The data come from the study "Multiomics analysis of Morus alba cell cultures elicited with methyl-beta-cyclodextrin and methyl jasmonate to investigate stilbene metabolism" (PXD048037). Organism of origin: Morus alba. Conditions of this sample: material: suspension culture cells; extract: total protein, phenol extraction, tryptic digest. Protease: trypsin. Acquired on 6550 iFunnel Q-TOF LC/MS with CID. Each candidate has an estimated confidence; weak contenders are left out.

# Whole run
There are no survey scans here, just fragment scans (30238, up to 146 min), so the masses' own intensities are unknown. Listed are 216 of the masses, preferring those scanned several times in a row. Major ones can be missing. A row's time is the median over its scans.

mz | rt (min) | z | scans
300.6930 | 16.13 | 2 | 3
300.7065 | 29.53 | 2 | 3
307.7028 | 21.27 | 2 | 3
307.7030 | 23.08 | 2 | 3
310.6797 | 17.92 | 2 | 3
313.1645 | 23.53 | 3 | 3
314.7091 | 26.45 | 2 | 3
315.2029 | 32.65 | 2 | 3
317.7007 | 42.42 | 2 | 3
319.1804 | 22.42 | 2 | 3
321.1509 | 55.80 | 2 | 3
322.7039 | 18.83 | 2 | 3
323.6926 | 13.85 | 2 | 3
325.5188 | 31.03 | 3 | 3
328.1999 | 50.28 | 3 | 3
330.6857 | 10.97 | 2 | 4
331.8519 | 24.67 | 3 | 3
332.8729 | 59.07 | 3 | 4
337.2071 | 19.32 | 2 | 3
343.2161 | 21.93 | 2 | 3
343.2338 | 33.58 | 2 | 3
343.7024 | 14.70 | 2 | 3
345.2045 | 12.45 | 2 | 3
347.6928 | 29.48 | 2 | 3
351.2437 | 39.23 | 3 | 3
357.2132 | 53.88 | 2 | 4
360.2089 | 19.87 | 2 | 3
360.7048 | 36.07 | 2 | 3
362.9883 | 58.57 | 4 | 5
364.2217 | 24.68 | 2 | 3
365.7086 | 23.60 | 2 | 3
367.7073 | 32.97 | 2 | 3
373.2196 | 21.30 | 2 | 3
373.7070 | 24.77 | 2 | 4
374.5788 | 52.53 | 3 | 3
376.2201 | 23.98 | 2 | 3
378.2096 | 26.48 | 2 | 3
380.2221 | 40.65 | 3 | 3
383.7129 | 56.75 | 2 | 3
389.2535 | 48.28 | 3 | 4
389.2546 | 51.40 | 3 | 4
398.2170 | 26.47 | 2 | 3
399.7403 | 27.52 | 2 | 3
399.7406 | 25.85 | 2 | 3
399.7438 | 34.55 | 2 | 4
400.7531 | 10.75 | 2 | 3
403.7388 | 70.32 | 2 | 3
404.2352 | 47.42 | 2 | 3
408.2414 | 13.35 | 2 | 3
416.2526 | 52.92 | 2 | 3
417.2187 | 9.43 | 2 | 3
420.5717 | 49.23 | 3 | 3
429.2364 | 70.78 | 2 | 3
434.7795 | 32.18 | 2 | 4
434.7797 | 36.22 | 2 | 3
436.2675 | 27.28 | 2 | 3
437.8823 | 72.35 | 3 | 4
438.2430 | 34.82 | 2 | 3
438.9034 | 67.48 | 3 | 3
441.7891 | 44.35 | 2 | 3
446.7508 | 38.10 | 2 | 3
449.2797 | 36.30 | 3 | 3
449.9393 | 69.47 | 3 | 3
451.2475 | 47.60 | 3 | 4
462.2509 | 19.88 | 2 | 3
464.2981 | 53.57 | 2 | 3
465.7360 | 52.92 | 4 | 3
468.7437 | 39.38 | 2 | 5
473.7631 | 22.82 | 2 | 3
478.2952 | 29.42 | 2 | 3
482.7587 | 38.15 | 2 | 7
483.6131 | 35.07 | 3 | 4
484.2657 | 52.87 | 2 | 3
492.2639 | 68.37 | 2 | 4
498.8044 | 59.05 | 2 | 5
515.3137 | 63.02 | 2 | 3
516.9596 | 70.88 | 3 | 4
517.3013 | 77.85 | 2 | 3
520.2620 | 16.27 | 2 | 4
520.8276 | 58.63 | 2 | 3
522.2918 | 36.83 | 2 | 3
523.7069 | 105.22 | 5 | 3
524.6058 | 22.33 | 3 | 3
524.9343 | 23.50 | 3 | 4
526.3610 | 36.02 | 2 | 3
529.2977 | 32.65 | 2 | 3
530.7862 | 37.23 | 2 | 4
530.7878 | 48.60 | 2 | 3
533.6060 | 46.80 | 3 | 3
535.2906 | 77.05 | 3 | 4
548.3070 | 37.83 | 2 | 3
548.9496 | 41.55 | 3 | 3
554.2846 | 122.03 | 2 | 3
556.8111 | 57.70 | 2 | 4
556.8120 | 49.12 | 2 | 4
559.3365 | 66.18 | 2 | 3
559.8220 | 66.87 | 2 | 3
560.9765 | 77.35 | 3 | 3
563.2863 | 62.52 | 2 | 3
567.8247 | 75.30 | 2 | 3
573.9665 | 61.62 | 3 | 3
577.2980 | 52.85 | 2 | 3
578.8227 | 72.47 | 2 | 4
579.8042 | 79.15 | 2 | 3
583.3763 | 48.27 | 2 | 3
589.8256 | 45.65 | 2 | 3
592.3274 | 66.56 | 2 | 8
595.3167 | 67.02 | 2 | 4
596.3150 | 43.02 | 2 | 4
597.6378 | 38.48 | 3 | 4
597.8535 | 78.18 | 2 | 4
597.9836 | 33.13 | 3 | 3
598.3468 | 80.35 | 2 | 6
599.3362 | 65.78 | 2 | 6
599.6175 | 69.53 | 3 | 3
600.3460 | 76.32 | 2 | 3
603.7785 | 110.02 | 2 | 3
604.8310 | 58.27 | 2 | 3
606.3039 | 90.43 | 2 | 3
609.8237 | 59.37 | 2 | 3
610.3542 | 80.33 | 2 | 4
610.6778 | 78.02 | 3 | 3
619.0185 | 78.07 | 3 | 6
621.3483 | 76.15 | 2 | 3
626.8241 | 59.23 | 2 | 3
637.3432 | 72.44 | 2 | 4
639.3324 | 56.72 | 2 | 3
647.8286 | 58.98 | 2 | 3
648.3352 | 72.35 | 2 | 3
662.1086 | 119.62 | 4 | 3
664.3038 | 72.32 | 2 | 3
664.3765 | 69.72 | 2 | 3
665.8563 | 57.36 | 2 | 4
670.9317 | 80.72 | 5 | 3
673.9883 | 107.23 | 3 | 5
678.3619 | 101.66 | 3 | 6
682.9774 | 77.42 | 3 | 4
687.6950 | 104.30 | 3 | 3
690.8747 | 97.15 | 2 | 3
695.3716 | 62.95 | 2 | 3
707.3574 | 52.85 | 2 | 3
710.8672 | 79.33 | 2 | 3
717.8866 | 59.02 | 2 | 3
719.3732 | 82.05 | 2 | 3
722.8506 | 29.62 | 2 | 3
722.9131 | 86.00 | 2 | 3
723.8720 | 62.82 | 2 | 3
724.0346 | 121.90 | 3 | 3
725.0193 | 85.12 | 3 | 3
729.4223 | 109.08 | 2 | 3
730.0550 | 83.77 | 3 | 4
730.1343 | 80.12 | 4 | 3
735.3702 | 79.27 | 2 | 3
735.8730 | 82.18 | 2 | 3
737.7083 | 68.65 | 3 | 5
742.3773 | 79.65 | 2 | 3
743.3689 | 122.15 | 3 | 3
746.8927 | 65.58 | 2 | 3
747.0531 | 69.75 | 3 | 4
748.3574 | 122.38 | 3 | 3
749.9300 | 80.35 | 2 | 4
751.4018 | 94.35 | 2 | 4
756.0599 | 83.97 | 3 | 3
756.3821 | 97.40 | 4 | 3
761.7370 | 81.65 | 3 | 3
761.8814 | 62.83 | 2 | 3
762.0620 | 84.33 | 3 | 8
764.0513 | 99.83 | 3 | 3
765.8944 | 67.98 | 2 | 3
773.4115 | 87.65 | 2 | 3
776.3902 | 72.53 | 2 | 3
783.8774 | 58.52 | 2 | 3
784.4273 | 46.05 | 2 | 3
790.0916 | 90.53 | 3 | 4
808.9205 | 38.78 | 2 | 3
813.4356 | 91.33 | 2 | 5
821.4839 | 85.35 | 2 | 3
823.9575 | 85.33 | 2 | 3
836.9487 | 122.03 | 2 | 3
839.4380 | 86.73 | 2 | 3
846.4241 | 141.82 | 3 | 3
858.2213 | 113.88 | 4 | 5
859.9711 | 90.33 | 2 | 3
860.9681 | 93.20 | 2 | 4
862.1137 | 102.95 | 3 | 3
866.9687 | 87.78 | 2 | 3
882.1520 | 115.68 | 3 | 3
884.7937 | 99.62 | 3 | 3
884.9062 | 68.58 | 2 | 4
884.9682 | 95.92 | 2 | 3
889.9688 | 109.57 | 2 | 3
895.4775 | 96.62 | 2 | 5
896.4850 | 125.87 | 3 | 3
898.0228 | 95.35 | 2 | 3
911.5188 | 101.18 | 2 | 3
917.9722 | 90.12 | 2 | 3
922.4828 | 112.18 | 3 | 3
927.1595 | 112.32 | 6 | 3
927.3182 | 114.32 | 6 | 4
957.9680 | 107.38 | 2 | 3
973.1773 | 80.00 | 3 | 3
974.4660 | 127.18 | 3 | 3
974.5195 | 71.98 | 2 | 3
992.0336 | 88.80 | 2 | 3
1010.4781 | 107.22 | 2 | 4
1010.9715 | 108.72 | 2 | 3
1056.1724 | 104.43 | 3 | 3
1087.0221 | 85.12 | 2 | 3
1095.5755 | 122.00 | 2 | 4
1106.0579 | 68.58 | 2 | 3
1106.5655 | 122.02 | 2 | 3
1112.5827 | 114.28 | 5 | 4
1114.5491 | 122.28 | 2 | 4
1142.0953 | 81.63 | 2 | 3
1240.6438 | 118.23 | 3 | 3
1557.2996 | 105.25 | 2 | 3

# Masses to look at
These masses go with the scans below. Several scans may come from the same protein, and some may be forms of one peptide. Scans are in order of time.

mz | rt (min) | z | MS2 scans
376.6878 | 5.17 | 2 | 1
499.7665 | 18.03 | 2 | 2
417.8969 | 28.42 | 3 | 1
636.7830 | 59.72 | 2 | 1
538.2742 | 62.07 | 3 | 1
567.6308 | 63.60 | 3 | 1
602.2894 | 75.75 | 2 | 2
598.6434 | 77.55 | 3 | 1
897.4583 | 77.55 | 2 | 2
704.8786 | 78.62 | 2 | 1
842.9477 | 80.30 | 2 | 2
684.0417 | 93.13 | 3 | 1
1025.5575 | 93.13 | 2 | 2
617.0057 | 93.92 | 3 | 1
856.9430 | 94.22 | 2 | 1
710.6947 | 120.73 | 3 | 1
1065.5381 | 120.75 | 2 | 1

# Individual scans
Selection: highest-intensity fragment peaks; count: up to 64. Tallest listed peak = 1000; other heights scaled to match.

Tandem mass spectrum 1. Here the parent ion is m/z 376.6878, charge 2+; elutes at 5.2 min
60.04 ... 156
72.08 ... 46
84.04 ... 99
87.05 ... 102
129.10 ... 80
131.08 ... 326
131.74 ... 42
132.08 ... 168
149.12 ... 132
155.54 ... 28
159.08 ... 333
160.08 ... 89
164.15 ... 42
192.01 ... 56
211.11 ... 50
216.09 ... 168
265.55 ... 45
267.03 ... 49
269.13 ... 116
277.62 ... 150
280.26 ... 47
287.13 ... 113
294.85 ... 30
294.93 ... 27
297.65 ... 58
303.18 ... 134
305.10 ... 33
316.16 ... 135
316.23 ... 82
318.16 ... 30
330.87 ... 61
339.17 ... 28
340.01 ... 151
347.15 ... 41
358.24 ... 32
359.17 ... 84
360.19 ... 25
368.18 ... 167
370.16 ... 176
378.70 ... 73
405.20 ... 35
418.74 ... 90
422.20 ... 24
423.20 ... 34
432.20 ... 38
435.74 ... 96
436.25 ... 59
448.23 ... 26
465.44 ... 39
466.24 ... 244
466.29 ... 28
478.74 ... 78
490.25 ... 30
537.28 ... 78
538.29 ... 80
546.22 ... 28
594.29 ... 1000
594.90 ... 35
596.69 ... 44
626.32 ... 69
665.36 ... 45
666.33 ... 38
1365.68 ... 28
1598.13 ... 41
Ions assigned:
594.29,y6
159.08,b2
131.08,a2
466.24,y4
216.09,b3
368.18,prec-NH3++
60.04,a1
303.18,y3
537.28,y5
297.65,y6++
Best hit: SAGAYGAR (prob. 90%)
Source protein: Nuclear polyadenylated RNA-binding protein 4 (L484_020568, W9SBD2, Morus notabilis)

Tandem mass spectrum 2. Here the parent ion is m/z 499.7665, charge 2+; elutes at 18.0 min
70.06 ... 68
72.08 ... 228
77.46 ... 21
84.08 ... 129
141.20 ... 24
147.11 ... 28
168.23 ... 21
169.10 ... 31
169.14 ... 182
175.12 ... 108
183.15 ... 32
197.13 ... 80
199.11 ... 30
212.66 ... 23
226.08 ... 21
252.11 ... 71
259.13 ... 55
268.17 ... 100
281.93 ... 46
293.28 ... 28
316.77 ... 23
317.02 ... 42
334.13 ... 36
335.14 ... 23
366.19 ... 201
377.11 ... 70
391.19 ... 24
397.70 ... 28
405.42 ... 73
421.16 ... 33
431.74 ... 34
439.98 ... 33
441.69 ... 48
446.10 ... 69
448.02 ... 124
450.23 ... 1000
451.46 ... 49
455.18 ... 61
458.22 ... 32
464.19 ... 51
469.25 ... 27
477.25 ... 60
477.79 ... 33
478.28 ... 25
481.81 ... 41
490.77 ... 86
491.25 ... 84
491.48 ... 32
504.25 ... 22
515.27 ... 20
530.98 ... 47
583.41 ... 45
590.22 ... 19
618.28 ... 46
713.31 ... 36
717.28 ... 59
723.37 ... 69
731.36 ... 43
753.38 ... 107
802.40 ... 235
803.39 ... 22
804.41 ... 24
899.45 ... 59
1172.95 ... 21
Ions assigned:
450.23,y8++
802.40,y7
72.08,imm. V
366.19,y6++
169.14,a2
268.17,b3
490.77,prec-H2O++
491.25,prec-NH3++
197.13,b2
723.37,b7
70.06,imm. P
899.45,y8
259.13,y2-NH3
618.28,y5
731.36,y6
169.10,PA internal
147.11,y1
504.25,y4
Best hit: VPALNNNEK (prob. 99%)
Source protein: Protein E6 (L484_015064, W9SHQ7, Morus notabilis)

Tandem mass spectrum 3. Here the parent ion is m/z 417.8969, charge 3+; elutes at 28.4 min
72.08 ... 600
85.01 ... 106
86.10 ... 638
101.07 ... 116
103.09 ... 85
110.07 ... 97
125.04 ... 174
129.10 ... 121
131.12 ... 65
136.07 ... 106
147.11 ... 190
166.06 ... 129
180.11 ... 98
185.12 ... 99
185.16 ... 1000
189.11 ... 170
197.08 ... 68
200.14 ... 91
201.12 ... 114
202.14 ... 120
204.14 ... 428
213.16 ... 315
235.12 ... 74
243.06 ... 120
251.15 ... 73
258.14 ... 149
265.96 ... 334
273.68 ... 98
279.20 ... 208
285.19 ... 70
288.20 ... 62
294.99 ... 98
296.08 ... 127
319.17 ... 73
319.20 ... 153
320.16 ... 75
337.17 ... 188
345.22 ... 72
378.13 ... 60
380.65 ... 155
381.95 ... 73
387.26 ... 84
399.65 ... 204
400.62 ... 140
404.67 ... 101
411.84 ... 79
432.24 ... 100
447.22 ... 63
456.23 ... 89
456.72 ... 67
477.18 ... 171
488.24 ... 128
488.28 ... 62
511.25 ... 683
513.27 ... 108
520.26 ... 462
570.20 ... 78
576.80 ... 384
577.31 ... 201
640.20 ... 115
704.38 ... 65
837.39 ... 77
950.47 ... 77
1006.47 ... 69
Ions assigned:
185.16,a2
511.25,y9-H2O++
86.10,imm. L/I
72.08,imm. V
520.26,y9++
204.14,y2
576.80,y10++
213.16,b2
147.11,y1
129.10,y1-H2O
101.07,imm. Q
432.24,y4
110.07,imm. H
456.23,y8++
319.17,y3
447.22,y8-H2O++
Best hit: VIQDNHIIN[Deamidated]GK (prob. 98%)
Source protein: Nuclear polyadenylated RNA-binding protein 4 (L484_020568, W9SBD2, Morus notabilis)

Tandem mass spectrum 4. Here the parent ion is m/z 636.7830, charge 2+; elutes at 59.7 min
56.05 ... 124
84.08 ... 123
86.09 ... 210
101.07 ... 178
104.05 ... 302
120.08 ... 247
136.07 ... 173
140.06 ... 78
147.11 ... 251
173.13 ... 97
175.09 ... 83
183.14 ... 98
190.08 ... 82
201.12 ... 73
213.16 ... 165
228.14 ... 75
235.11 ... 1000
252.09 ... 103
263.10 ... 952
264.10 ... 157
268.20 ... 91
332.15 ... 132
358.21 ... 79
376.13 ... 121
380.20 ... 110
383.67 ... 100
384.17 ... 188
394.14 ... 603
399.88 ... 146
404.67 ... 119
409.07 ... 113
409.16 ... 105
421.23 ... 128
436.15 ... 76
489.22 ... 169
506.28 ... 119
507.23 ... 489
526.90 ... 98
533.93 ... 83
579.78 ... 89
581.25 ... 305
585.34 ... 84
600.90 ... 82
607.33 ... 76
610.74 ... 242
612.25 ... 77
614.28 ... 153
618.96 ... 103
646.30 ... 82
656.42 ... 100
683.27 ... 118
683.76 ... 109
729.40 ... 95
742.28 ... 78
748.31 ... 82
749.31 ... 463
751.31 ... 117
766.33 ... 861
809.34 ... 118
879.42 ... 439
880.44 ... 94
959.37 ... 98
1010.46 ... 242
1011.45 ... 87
Ions assigned:
235.11,a2
263.10,b2
766.33,y7
394.14,b3
507.23,b4
749.31,y7-NH3
879.42,y8
581.25,y5
104.05,imm. M
147.11,y1
120.08,imm. F
1010.46,y9
86.09,imm. L/I
101.07,imm. Q
489.22,b4-H2O
84.08,imm. K-NH3
376.13,b3-H2O
383.67,y7++
Best hit: DFMIQGGDFDK (prob. 98%)
Source protein: Peptidyl-prolyl cis-trans isomerase (L484_017475, W9QW97, Morus notabilis)

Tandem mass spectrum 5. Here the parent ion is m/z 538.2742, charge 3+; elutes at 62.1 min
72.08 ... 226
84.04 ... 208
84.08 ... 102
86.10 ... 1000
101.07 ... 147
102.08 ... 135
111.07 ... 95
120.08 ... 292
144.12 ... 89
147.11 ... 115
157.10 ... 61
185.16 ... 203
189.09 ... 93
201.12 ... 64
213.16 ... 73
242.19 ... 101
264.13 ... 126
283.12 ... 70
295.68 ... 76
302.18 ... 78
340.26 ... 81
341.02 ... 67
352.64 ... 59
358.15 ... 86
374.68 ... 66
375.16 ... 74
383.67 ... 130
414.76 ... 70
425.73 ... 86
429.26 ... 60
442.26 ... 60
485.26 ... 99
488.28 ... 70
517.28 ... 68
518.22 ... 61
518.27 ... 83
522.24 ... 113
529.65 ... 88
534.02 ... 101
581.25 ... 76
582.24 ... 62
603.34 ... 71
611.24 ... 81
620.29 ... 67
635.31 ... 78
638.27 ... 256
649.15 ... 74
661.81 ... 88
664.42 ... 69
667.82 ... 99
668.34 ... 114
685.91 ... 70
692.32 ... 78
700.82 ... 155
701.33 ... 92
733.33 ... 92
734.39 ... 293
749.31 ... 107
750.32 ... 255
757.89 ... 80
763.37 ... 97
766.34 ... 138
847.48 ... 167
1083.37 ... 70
Compared with scan 4, this peptide measures about 340.25 Da heavier. The peaks in common include that scan's y5, y7 and y7++. Shifted by that mass: scan 4's b2 to 603.34 (b5 here), b3 to 734.39 (b6 here), b4 to 847.48 (b7 here).
Ions assigned:
86.10,imm. L/I
734.39,b6
120.08,imm. F
638.27,y6
72.08,imm. V
185.16,a2
847.48,b7
700.82,y12++
101.07,imm. Q
766.34,y7
383.67,y7++
522.24,KDFM internal
749.31,y7-NH3
84.08,imm. K-NH3
242.19,IK internal
667.82,b12-NH3++
692.32,y12-NH3++
302.18,b5++
581.25,y5
375.16,y7-NH3++
213.16,b2
603.34,b5
488.28,b8++
Best hit: VIKDFMIQGGDFDK (prob. 90%)
Source protein: Peptidyl-prolyl cis-trans isomerase (L484_017475, W9QW97, Morus notabilis)

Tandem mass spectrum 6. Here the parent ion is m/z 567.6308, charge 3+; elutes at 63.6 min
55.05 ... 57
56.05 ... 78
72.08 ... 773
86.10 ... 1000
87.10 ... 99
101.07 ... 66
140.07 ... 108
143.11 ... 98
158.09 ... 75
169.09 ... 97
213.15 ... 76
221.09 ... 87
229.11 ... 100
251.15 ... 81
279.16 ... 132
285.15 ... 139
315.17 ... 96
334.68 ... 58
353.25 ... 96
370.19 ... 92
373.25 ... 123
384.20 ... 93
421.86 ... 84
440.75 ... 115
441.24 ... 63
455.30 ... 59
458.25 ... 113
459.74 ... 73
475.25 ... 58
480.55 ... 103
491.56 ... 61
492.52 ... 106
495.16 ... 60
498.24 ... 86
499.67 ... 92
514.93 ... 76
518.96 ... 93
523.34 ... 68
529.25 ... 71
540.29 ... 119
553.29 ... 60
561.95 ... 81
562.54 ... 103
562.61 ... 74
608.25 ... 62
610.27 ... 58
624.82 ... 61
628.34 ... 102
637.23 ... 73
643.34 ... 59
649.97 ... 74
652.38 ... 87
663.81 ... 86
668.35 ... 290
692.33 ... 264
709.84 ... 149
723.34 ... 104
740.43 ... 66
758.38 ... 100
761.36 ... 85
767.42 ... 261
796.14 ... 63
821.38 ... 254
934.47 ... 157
Ions assigned:
86.10,imm. L/I
72.08,imm. V
668.35,b6
692.33,y6
767.42,b7
821.38,y7
934.47,y8
285.15,GQV internal
373.25,y3
540.29,b5
440.75,b8++
561.95,prec-NH3+++
158.09,y1-NH3
334.68,b6++
Best hit: HVVFGQVLEGM[Oxidation]DVVR (prob. 90%)
Source protein: Peptidyl-prolyl cis-trans isomerase (L484_017475, W9QW97, Morus notabilis)

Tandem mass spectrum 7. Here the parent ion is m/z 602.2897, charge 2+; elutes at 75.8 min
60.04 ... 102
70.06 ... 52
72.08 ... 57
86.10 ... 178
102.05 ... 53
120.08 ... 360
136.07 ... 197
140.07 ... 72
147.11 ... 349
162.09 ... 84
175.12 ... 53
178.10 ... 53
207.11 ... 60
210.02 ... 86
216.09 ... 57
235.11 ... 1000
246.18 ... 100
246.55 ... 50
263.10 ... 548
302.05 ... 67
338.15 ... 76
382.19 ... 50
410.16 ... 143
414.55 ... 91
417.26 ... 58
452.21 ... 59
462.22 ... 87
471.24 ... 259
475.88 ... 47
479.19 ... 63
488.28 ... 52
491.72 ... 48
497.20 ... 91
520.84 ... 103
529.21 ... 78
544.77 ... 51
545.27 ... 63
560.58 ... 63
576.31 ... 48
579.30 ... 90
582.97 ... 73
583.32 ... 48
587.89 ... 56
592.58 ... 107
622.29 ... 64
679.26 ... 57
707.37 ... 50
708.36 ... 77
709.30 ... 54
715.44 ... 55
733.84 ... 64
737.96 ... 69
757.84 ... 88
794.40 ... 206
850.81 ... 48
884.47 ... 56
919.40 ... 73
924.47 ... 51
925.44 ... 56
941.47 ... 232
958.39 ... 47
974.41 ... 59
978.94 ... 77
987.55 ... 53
Ions assigned:
235.11,a2
263.10,b2
120.08,imm. F
147.11,y1
471.24,y8++
941.47,y8
794.40,y7
410.16,b3
60.04,imm. S
246.18,y2
497.20,b4
579.30,y5
462.22,y8-H2O++
479.19,b4-H2O
545.27,y9++ iso1
216.09,SQ internal
72.08,imm. V
102.05,imm. E
544.77,y9++
707.37,y6
958.39,b8
Best hit: DFFSQFGEVK (prob. 99%)
Source protein: Nuclear polyadenylated RNA-binding protein 4 (L484_020568, W9SBD2, Morus notabilis)

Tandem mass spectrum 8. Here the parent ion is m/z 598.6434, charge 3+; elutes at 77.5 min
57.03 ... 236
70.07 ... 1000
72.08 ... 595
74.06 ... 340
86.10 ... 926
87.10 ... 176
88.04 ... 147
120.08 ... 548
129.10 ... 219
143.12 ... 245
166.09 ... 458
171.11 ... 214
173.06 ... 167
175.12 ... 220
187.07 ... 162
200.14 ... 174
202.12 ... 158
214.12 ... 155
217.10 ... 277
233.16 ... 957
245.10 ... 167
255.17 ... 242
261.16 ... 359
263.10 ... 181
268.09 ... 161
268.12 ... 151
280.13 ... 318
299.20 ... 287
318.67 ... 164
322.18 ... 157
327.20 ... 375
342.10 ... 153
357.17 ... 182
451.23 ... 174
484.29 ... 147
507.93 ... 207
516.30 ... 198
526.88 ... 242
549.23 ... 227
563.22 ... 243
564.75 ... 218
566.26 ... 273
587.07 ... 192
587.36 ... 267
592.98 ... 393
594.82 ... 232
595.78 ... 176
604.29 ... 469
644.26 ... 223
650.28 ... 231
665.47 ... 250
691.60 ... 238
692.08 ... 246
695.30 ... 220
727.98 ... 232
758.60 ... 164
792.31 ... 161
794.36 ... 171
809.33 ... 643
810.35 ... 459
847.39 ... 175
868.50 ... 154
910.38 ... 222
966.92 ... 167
Ions assigned:
70.07,imm. P
233.16,a2
86.10,imm. L/I
809.33,y6
72.08,imm. V
120.08,imm. F
604.29,y10++
327.20,VGGI internal
261.16,b2
74.06,imm. T
566.26,y4
587.36,b6
143.12,GI-CO internal
549.23,y4-NH3
695.30,y5
175.12,y1
171.11,GI internal
595.78,y10-NH3++
451.23,y3
792.31,y6-NH3
322.18,y2
214.12,VN internal
868.50,b9-H2O
88.04,imm. D
Best hit: IFVGGIPTTVNEDEFR (prob. 90%)
Source protein: Nuclear polyadenylated RNA-binding protein 4 (L484_020568, W9SBD2, Morus notabilis)

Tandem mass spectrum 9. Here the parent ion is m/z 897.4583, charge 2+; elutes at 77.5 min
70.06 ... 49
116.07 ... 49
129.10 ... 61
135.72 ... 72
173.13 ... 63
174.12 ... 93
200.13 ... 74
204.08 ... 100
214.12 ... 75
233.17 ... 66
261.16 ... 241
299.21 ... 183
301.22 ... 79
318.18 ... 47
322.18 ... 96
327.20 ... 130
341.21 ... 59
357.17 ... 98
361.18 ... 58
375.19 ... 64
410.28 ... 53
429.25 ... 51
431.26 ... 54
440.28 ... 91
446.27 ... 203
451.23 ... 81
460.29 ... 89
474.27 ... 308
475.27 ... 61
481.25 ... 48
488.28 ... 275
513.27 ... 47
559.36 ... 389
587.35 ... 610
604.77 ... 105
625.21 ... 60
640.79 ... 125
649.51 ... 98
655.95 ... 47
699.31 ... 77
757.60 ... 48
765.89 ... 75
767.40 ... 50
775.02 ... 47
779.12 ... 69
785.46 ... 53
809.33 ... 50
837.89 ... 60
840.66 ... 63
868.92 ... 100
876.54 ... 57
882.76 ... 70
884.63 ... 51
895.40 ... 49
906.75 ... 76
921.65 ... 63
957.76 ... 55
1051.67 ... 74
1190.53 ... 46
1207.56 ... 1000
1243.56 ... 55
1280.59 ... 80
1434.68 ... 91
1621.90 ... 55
The same neutral mass as scan 8, in a different charge state and at about the same time. Recurring here: that scan's b2, b6, y2, y3 and y6.
Ions assigned:
1207.56,y10
587.35,b6
559.36,a6
474.27,b5
261.16,b2
446.27,a5
327.20,VGGI internal
322.18,y2
1434.68,y13
451.23,y3
214.12,VGG internal
233.17,a2
785.46,b8
809.33,y6
70.06,imm. P
513.27,PTTVN internal
1190.53,y10-NH3
Best hit: IFVGGIPTTVNEDEFR (prob. 99%)
Source protein: Nuclear polyadenylated RNA-binding protein 4 (L484_020568, W9SBD2, Morus notabilis)

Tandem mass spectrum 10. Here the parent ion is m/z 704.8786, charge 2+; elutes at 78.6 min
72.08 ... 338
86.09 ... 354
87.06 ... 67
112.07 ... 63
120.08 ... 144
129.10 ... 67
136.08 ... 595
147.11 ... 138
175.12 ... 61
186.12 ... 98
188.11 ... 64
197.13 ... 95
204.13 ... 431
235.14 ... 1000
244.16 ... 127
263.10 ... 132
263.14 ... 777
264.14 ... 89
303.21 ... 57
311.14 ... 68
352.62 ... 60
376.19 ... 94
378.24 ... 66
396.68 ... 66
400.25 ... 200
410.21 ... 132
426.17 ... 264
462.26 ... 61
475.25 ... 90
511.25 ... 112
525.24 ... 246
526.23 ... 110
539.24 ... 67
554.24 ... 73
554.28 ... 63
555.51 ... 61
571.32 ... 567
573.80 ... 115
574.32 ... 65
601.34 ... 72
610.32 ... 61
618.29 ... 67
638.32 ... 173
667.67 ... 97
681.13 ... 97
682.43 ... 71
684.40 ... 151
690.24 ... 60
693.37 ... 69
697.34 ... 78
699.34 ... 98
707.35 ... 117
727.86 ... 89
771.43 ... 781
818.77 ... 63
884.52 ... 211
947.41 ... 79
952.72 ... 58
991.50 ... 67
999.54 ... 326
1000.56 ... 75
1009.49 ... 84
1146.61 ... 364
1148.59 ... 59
Ions assigned:
235.14,a2
771.43,y8
263.14,b2
136.08,imm. Y
571.32,y6
204.13,y2
1146.61,y11
86.09,imm. L/I
72.08,imm. V
999.54,y10
426.17,YFD internal
525.24,b4
884.52,y9
400.25,y4
638.32,b5
684.40,y7
120.08,imm. F
410.21,b3
707.35,b6-H2O
573.80,y11++
197.13,PV internal
376.19,FDI internal
1009.49,b9
311.14,YF internal
129.10,y1-H2O
539.24,YFDI internal
991.50,b9-H2O
610.32,a5
303.21,y3
Best hit: VYFDISIGNPVGK (prob. 99%)
Source protein: Peptidyl-prolyl cis-trans isomerase (L484_017475, W9QW97, Morus notabilis)

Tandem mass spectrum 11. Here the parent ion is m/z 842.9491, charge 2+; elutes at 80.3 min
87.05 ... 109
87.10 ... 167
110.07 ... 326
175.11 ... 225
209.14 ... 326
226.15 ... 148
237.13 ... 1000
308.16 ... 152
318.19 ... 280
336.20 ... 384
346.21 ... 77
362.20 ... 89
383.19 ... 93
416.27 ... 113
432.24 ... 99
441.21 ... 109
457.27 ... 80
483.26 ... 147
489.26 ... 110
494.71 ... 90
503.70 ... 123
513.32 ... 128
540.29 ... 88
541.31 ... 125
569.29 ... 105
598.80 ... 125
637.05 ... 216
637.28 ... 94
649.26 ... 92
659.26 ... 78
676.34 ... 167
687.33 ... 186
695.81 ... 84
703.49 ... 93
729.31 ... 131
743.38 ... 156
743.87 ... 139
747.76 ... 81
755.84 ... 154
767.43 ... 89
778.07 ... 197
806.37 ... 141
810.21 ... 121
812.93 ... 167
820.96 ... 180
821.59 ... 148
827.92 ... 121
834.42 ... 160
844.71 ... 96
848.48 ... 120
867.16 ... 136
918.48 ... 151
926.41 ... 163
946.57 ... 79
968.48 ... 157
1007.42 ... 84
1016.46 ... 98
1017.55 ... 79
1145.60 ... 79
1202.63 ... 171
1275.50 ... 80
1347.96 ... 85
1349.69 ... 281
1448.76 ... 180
Against scan 6, the neutral mass is about 15.99 Da lighter. The peaks in common include that scan's b5 and b7. Shifted by that mass: that scan's y6 to 676.34, y8 to 918.48.
Ions assigned:
237.13,b2
336.20,b3
110.07,imm. H
209.14,a2
1349.69,y12
318.19,b3-H2O
1448.76,y13
1202.63,y11
676.34,y6
834.42,prec-NH3++
918.48,y8
483.26,b4
432.24,b8-NH3++
767.43,b7
540.29,b5
1145.60,y10
1017.55,y9
Best hit: HVVFGQVLEGMDVVR (prob. 99%)
Source protein: Peptidyl-prolyl cis-trans isomerase (L484_017475, W9QW97, Morus notabilis)

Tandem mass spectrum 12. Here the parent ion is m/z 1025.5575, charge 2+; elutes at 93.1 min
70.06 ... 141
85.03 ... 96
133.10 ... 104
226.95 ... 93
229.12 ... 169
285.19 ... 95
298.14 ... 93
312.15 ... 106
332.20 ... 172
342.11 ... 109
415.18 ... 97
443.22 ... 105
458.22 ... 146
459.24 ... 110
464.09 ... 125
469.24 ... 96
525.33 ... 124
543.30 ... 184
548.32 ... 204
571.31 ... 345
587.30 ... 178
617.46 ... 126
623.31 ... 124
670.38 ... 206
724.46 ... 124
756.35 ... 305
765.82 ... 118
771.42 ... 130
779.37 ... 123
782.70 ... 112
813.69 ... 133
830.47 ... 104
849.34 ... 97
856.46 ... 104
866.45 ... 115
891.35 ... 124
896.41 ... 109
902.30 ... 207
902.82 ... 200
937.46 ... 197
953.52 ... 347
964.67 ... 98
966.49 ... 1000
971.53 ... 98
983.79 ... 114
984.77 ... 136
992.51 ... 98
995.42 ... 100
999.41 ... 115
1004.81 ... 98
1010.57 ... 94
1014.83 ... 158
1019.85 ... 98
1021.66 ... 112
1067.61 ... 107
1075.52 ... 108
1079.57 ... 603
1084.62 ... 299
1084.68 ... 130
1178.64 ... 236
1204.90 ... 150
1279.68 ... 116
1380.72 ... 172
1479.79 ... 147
Ions assigned:
966.49,y8
1079.57,y9
953.52,b10-H2O
571.31,b6
756.35,y6
1084.62,b11
1178.64,y10
670.38,b7
1380.72,y12
1479.79,y13
458.22,b5
70.06,imm. P
771.42,b8
1279.68,y11
971.53,b10
Best hit: GEVTAIVTTVIPLPPEEER (prob. 90%)
Source protein: ATP synthase subunit O (L484_012522, W9QMG5, Morus notabilis)

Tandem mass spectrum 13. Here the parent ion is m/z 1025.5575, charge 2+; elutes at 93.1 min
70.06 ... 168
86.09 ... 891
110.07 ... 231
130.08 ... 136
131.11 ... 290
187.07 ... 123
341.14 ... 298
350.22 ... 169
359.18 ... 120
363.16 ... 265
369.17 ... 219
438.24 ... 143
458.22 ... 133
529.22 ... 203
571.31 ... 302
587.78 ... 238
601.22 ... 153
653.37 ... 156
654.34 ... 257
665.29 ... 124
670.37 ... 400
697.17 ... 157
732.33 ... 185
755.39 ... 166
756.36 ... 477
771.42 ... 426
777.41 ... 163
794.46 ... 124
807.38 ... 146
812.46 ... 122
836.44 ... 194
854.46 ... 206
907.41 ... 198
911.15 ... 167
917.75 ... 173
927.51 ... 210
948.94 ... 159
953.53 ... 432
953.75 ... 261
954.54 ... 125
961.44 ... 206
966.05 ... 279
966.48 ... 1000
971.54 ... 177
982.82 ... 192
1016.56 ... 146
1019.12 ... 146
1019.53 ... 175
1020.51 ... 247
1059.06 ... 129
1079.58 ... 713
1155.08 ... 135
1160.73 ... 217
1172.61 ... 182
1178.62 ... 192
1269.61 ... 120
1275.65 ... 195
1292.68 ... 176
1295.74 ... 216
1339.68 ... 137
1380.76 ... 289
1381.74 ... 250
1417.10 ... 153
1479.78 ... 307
Same precursor as scan 12 and at about the same time. The peaks in common include scan 12's b7, b8, b10, y6, y8, y9, y10 and y13.
Ions assigned:
966.48,y8
86.09,imm. L/I
1079.58,y9
756.36,y6
953.53,b10-H2O
771.42,b8
670.37,b7
1479.78,y13
571.31,b6
1380.76,y12
369.17,b4-H2O
854.46,b9-H2O
1178.62,y10
971.54,b10
70.06,imm. P
1016.56,prec-H2O++
458.22,b5
187.07,b2
Best hit: GEVTAIVTTVIPLPPEEER (prob. 99%)
Source protein: ATP synthase subunit O (L484_012522, W9QMG5, Morus notabilis)

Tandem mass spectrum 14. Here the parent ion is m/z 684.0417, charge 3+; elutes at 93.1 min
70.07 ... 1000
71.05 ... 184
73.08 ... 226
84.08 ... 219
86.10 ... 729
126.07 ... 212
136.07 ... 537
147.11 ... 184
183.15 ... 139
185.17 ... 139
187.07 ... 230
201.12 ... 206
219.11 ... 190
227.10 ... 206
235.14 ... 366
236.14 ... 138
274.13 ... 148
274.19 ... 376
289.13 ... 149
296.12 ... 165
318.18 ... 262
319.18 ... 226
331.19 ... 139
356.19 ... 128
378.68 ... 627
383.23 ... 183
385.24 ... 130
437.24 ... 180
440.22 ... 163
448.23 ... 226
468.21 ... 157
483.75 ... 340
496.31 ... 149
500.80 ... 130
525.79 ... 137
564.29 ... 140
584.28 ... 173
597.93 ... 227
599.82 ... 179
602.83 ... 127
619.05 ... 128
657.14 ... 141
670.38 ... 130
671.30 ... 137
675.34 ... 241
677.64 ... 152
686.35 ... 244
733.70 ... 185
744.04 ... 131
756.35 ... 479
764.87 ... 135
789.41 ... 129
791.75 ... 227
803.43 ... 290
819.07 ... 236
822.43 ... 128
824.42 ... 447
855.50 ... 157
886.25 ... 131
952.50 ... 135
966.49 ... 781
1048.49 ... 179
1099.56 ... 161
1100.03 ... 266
The same neutral mass as scan 12, at another charge and at about the same time. The peaks in common include that scan's b7, y6 and y8.
Ions assigned:
70.07,imm. P
966.49,y8
86.10,imm. L/I
378.68,y6++
756.35,y6
483.75,y8++
187.07,b2
437.24,LPPE internal
440.22,b5-H2O
670.38,b7
Best hit: GEVTAIVTTVIPLPPEEER (prob. 60%)
Source protein: ATP synthase subunit O (L484_012522, W9QMG5, Morus notabilis), if the peptide is right

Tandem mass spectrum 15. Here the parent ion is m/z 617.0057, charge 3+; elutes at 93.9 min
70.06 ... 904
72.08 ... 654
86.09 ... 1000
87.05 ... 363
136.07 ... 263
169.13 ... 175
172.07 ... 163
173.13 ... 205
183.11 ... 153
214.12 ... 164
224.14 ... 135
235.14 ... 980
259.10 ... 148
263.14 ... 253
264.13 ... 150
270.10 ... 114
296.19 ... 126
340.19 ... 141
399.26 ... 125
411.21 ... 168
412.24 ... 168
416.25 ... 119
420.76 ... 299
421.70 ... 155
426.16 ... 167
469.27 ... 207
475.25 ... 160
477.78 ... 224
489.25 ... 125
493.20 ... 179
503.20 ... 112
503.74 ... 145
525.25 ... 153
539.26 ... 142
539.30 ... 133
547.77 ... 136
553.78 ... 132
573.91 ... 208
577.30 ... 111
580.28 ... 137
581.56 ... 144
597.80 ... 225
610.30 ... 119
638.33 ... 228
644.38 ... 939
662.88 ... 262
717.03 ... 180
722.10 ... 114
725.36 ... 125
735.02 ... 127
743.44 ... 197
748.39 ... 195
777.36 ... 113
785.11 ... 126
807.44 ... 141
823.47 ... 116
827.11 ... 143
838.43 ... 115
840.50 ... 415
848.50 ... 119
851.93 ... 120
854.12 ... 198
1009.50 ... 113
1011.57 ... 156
Compared with scan 10, this peptide measures about 440.25 Da heavier. The peaks in common include scan 10's b2, b5 and b9. Moved by the same mass: that scan's y2 to 644.38 (y6 here), y4 to 840.50 (y8 here), y6 to 1011.57 (y10 here).
Ions assigned:
86.09,imm. L/I
235.14,a2
644.38,y6
70.06,imm. P
72.08,imm. V
840.50,y8
420.76,y8++
136.07,imm. Y
662.88,y13++
263.14,b2
638.33,b5
477.78,y9++
469.27,y9-NH3++
743.44,y7
412.24,y8-NH3++
172.07,GN internal
1011.57,y10
725.36,b6
823.47,y8-NH3
838.43,b7
1009.50,b9
Best hit: VYFDISIGNPVGK[Carbamyl]LAGR (prob. 90%)
Source protein: Peptidyl-prolyl cis-trans isomerase (L484_017475, W9QW97, Morus notabilis)

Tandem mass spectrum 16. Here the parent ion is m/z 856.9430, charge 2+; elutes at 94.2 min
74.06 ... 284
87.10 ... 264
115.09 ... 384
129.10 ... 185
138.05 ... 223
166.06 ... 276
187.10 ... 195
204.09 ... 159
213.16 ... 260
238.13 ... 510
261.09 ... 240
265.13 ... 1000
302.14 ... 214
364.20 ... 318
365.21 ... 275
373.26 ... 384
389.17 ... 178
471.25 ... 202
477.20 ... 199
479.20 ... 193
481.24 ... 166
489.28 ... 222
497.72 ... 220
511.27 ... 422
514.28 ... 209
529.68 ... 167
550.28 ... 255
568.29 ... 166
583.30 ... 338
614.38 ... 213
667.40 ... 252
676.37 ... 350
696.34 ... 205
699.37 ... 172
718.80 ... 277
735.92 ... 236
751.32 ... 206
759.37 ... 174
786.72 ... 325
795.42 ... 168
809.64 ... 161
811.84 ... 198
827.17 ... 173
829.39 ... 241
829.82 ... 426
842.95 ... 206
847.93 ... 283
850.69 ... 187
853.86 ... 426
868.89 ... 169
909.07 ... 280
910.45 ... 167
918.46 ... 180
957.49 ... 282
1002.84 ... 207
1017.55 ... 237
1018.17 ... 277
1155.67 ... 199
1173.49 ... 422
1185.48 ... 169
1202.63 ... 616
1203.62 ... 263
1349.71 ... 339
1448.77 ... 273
Compared with scan 11, this peptide measures about 27.99 Da heavier. Shared peaks include that scan's y8, y9, y11, y12 and y13. Shifted by that mass: scan 11's b3 to 364.20, b5 to 568.29, b7 to 795.42.
Ions assigned:
265.13,b2
1202.63,y11
511.27,b4
373.26,y3
1349.71,y12
364.20,b3
847.93,prec-H2O++
166.06,b1
1448.77,y13
550.28,b5-H2O
1017.55,y9
696.34,b6
471.25,y4-NH3
918.46,y8
795.42,b7
568.29,b5
Best hit: [Formyl]-HVVFGQVLEGMDVVR (prob. 80%)
Source protein: Peptidyl-prolyl cis-trans isomerase (L484_017475, W9QW97, Morus notabilis), if the peptide is right

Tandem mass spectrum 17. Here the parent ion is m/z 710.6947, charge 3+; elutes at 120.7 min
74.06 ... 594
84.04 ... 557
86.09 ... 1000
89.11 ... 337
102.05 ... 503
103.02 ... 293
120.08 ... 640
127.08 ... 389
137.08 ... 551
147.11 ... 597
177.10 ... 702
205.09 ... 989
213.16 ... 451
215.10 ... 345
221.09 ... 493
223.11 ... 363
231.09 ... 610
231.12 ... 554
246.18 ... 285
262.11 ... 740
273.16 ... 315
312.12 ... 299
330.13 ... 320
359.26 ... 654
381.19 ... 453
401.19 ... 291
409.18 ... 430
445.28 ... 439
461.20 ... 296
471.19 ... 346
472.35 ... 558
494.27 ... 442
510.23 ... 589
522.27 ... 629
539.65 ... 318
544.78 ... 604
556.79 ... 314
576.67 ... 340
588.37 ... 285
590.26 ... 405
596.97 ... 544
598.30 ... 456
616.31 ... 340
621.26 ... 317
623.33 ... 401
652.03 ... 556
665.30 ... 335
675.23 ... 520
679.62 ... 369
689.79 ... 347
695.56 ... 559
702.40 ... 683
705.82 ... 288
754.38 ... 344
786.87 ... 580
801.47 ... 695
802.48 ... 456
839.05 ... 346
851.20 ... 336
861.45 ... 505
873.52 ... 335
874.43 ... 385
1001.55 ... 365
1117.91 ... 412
Ions assigned:
86.09,imm. L/I
205.09,b2
262.11,b3
177.10,a2
801.47,y7
702.40,y6
359.26,y3
120.08,imm. F
522.27,b5
74.06,y1++
472.35,y4
861.45,y15++
102.05,imm. E
494.27,a5
623.33,b6
1001.55,y9
754.38,y13++
616.31,y11++
330.13,EQ[Deamidated]A internal
556.79,y10-H2O++
312.12,EQ[Deamidated]A-H2O internal
246.18,y2
Best hit: GFGFITFETEQ[Deamidated]AVDDLLVK (prob. 98%)
Source protein: Nuclear polyadenylated RNA-binding protein 4 (L484_020568, W9SBD2, Morus notabilis)

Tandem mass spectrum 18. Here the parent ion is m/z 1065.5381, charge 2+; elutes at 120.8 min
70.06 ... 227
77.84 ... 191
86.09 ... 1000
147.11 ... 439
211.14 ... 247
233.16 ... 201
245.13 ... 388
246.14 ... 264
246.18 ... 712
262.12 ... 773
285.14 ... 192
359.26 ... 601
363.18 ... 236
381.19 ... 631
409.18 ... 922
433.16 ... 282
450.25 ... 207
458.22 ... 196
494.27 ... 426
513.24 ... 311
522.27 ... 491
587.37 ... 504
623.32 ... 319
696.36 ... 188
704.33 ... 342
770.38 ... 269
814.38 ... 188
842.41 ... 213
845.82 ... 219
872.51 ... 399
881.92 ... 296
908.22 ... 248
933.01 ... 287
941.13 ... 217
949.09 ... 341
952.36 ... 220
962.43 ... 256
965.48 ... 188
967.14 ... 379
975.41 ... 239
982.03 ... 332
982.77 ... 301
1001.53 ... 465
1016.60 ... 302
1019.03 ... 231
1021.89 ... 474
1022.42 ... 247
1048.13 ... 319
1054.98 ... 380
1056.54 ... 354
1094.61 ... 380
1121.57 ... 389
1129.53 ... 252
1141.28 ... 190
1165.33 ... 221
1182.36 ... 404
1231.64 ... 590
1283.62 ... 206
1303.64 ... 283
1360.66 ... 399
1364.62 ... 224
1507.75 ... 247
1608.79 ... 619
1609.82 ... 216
The same neutral mass as scan 17, in a different charge state and at about the same time. Shared peaks include scan 17's b3, b5, b6, y2 and y3.
Ions assigned:
86.09,imm. L/I
409.18,b4
262.12,b3
246.18,y2
381.19,a4
1608.79,y14
359.26,y3
1231.64,y11
587.37,y5
522.27,b5
1001.53,y9
147.11,y1
494.27,a5
1360.66,y12
872.51,y8
1056.54,prec-H2O++
623.32,b6
770.38,b7
1129.53,b10
1507.75,y13
Best hit: GFGFITFETEQ[Deamidated]AVDDLLVK (prob. 98%)
Source protein: Nuclear polyadenylated RNA-binding protein 4 (L484_020568, W9SBD2, Morus notabilis)

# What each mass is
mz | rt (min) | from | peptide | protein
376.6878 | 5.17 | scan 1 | SAGAYGAR | Nuclear polyadenylated RNA-binding protein 4 (W9SBD2)
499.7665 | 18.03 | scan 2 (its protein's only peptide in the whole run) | VPALNNNEK | Protein E6 (W9SHQ7) (rests on one peptide)
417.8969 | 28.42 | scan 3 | VIQDNHIIN[Deamidated]GK | Nuclear polyadenylated RNA-binding protein 4 (W9SBD2)
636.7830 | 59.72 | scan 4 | DFMIQGGDFDK | Peptidyl-prolyl cis-trans isomerase (W9QW97)
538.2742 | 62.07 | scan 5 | VIKDFMIQGGDFDK | Peptidyl-prolyl cis-trans isomerase (W9QW97)
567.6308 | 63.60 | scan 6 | HVVFGQVLEGM[Oxidation]DVVR | Peptidyl-prolyl cis-trans isomerase (W9QW97)
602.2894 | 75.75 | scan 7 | DFFSQFGEVK | Nuclear polyadenylated RNA-binding protein 4 (W9SBD2)
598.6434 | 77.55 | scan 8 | IFVGGIPTTVNEDEFR | Nuclear polyadenylated RNA-binding protein 4 (W9SBD2)
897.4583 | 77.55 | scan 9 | IFVGGIPTTVNEDEFR | Nuclear polyadenylated RNA-binding protein 4 (W9SBD2)
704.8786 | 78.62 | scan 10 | VYFDISIGNPVGK | Peptidyl-prolyl cis-trans isomerase (W9QW97)
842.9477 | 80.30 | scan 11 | HVVFGQVLEGMDVVR | Peptidyl-prolyl cis-trans isomerase (W9QW97)
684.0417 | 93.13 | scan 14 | GEVTAIVTTVIPLPPEEER (uncertain) | ATP synthase subunit O (W9QMG5), if the peptide is right
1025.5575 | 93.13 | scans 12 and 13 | GEVTAIVTTVIPLPPEEER | ATP synthase subunit O (W9QMG5)
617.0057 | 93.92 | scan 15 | VYFDISIGNPVGK[Carbamyl]LAGR | Peptidyl-prolyl cis-trans isomerase (W9QW97)
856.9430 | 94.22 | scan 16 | [Formyl]-HVVFGQVLEGMDVVR (uncertain) | Peptidyl-prolyl cis-trans isomerase (W9QW97), if the peptide is right
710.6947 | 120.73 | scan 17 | GFGFITFETEQ[Deamidated]AVDDLLVK | Nuclear polyadenylated RNA-binding protein 4 (W9SBD2)
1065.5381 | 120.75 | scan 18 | GFGFITFETEQ[Deamidated]AVDDLLVK | Nuclear polyadenylated RNA-binding protein 4 (W9SBD2)

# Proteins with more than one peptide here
- Scans 1, 3, 7, 8, 9, 17 and 18: 5 peptides of Nuclear polyadenylated RNA-binding protein 4 (L484_020568, W9SBD2, Morus notabilis). These scans cover residues 131-141, 164-189, 204-222 and 287-294 of its 422 residues.
- Scans 4, 5, 6, 10, 11 and 15: 5 peptides of Peptidyl-prolyl cis-trans isomerase (L484_017475, W9QW97, Morus notabilis). These scans cover residues 96-112, 149-162 and 219-233 of its 261 residues. Scan 16 may belong here too.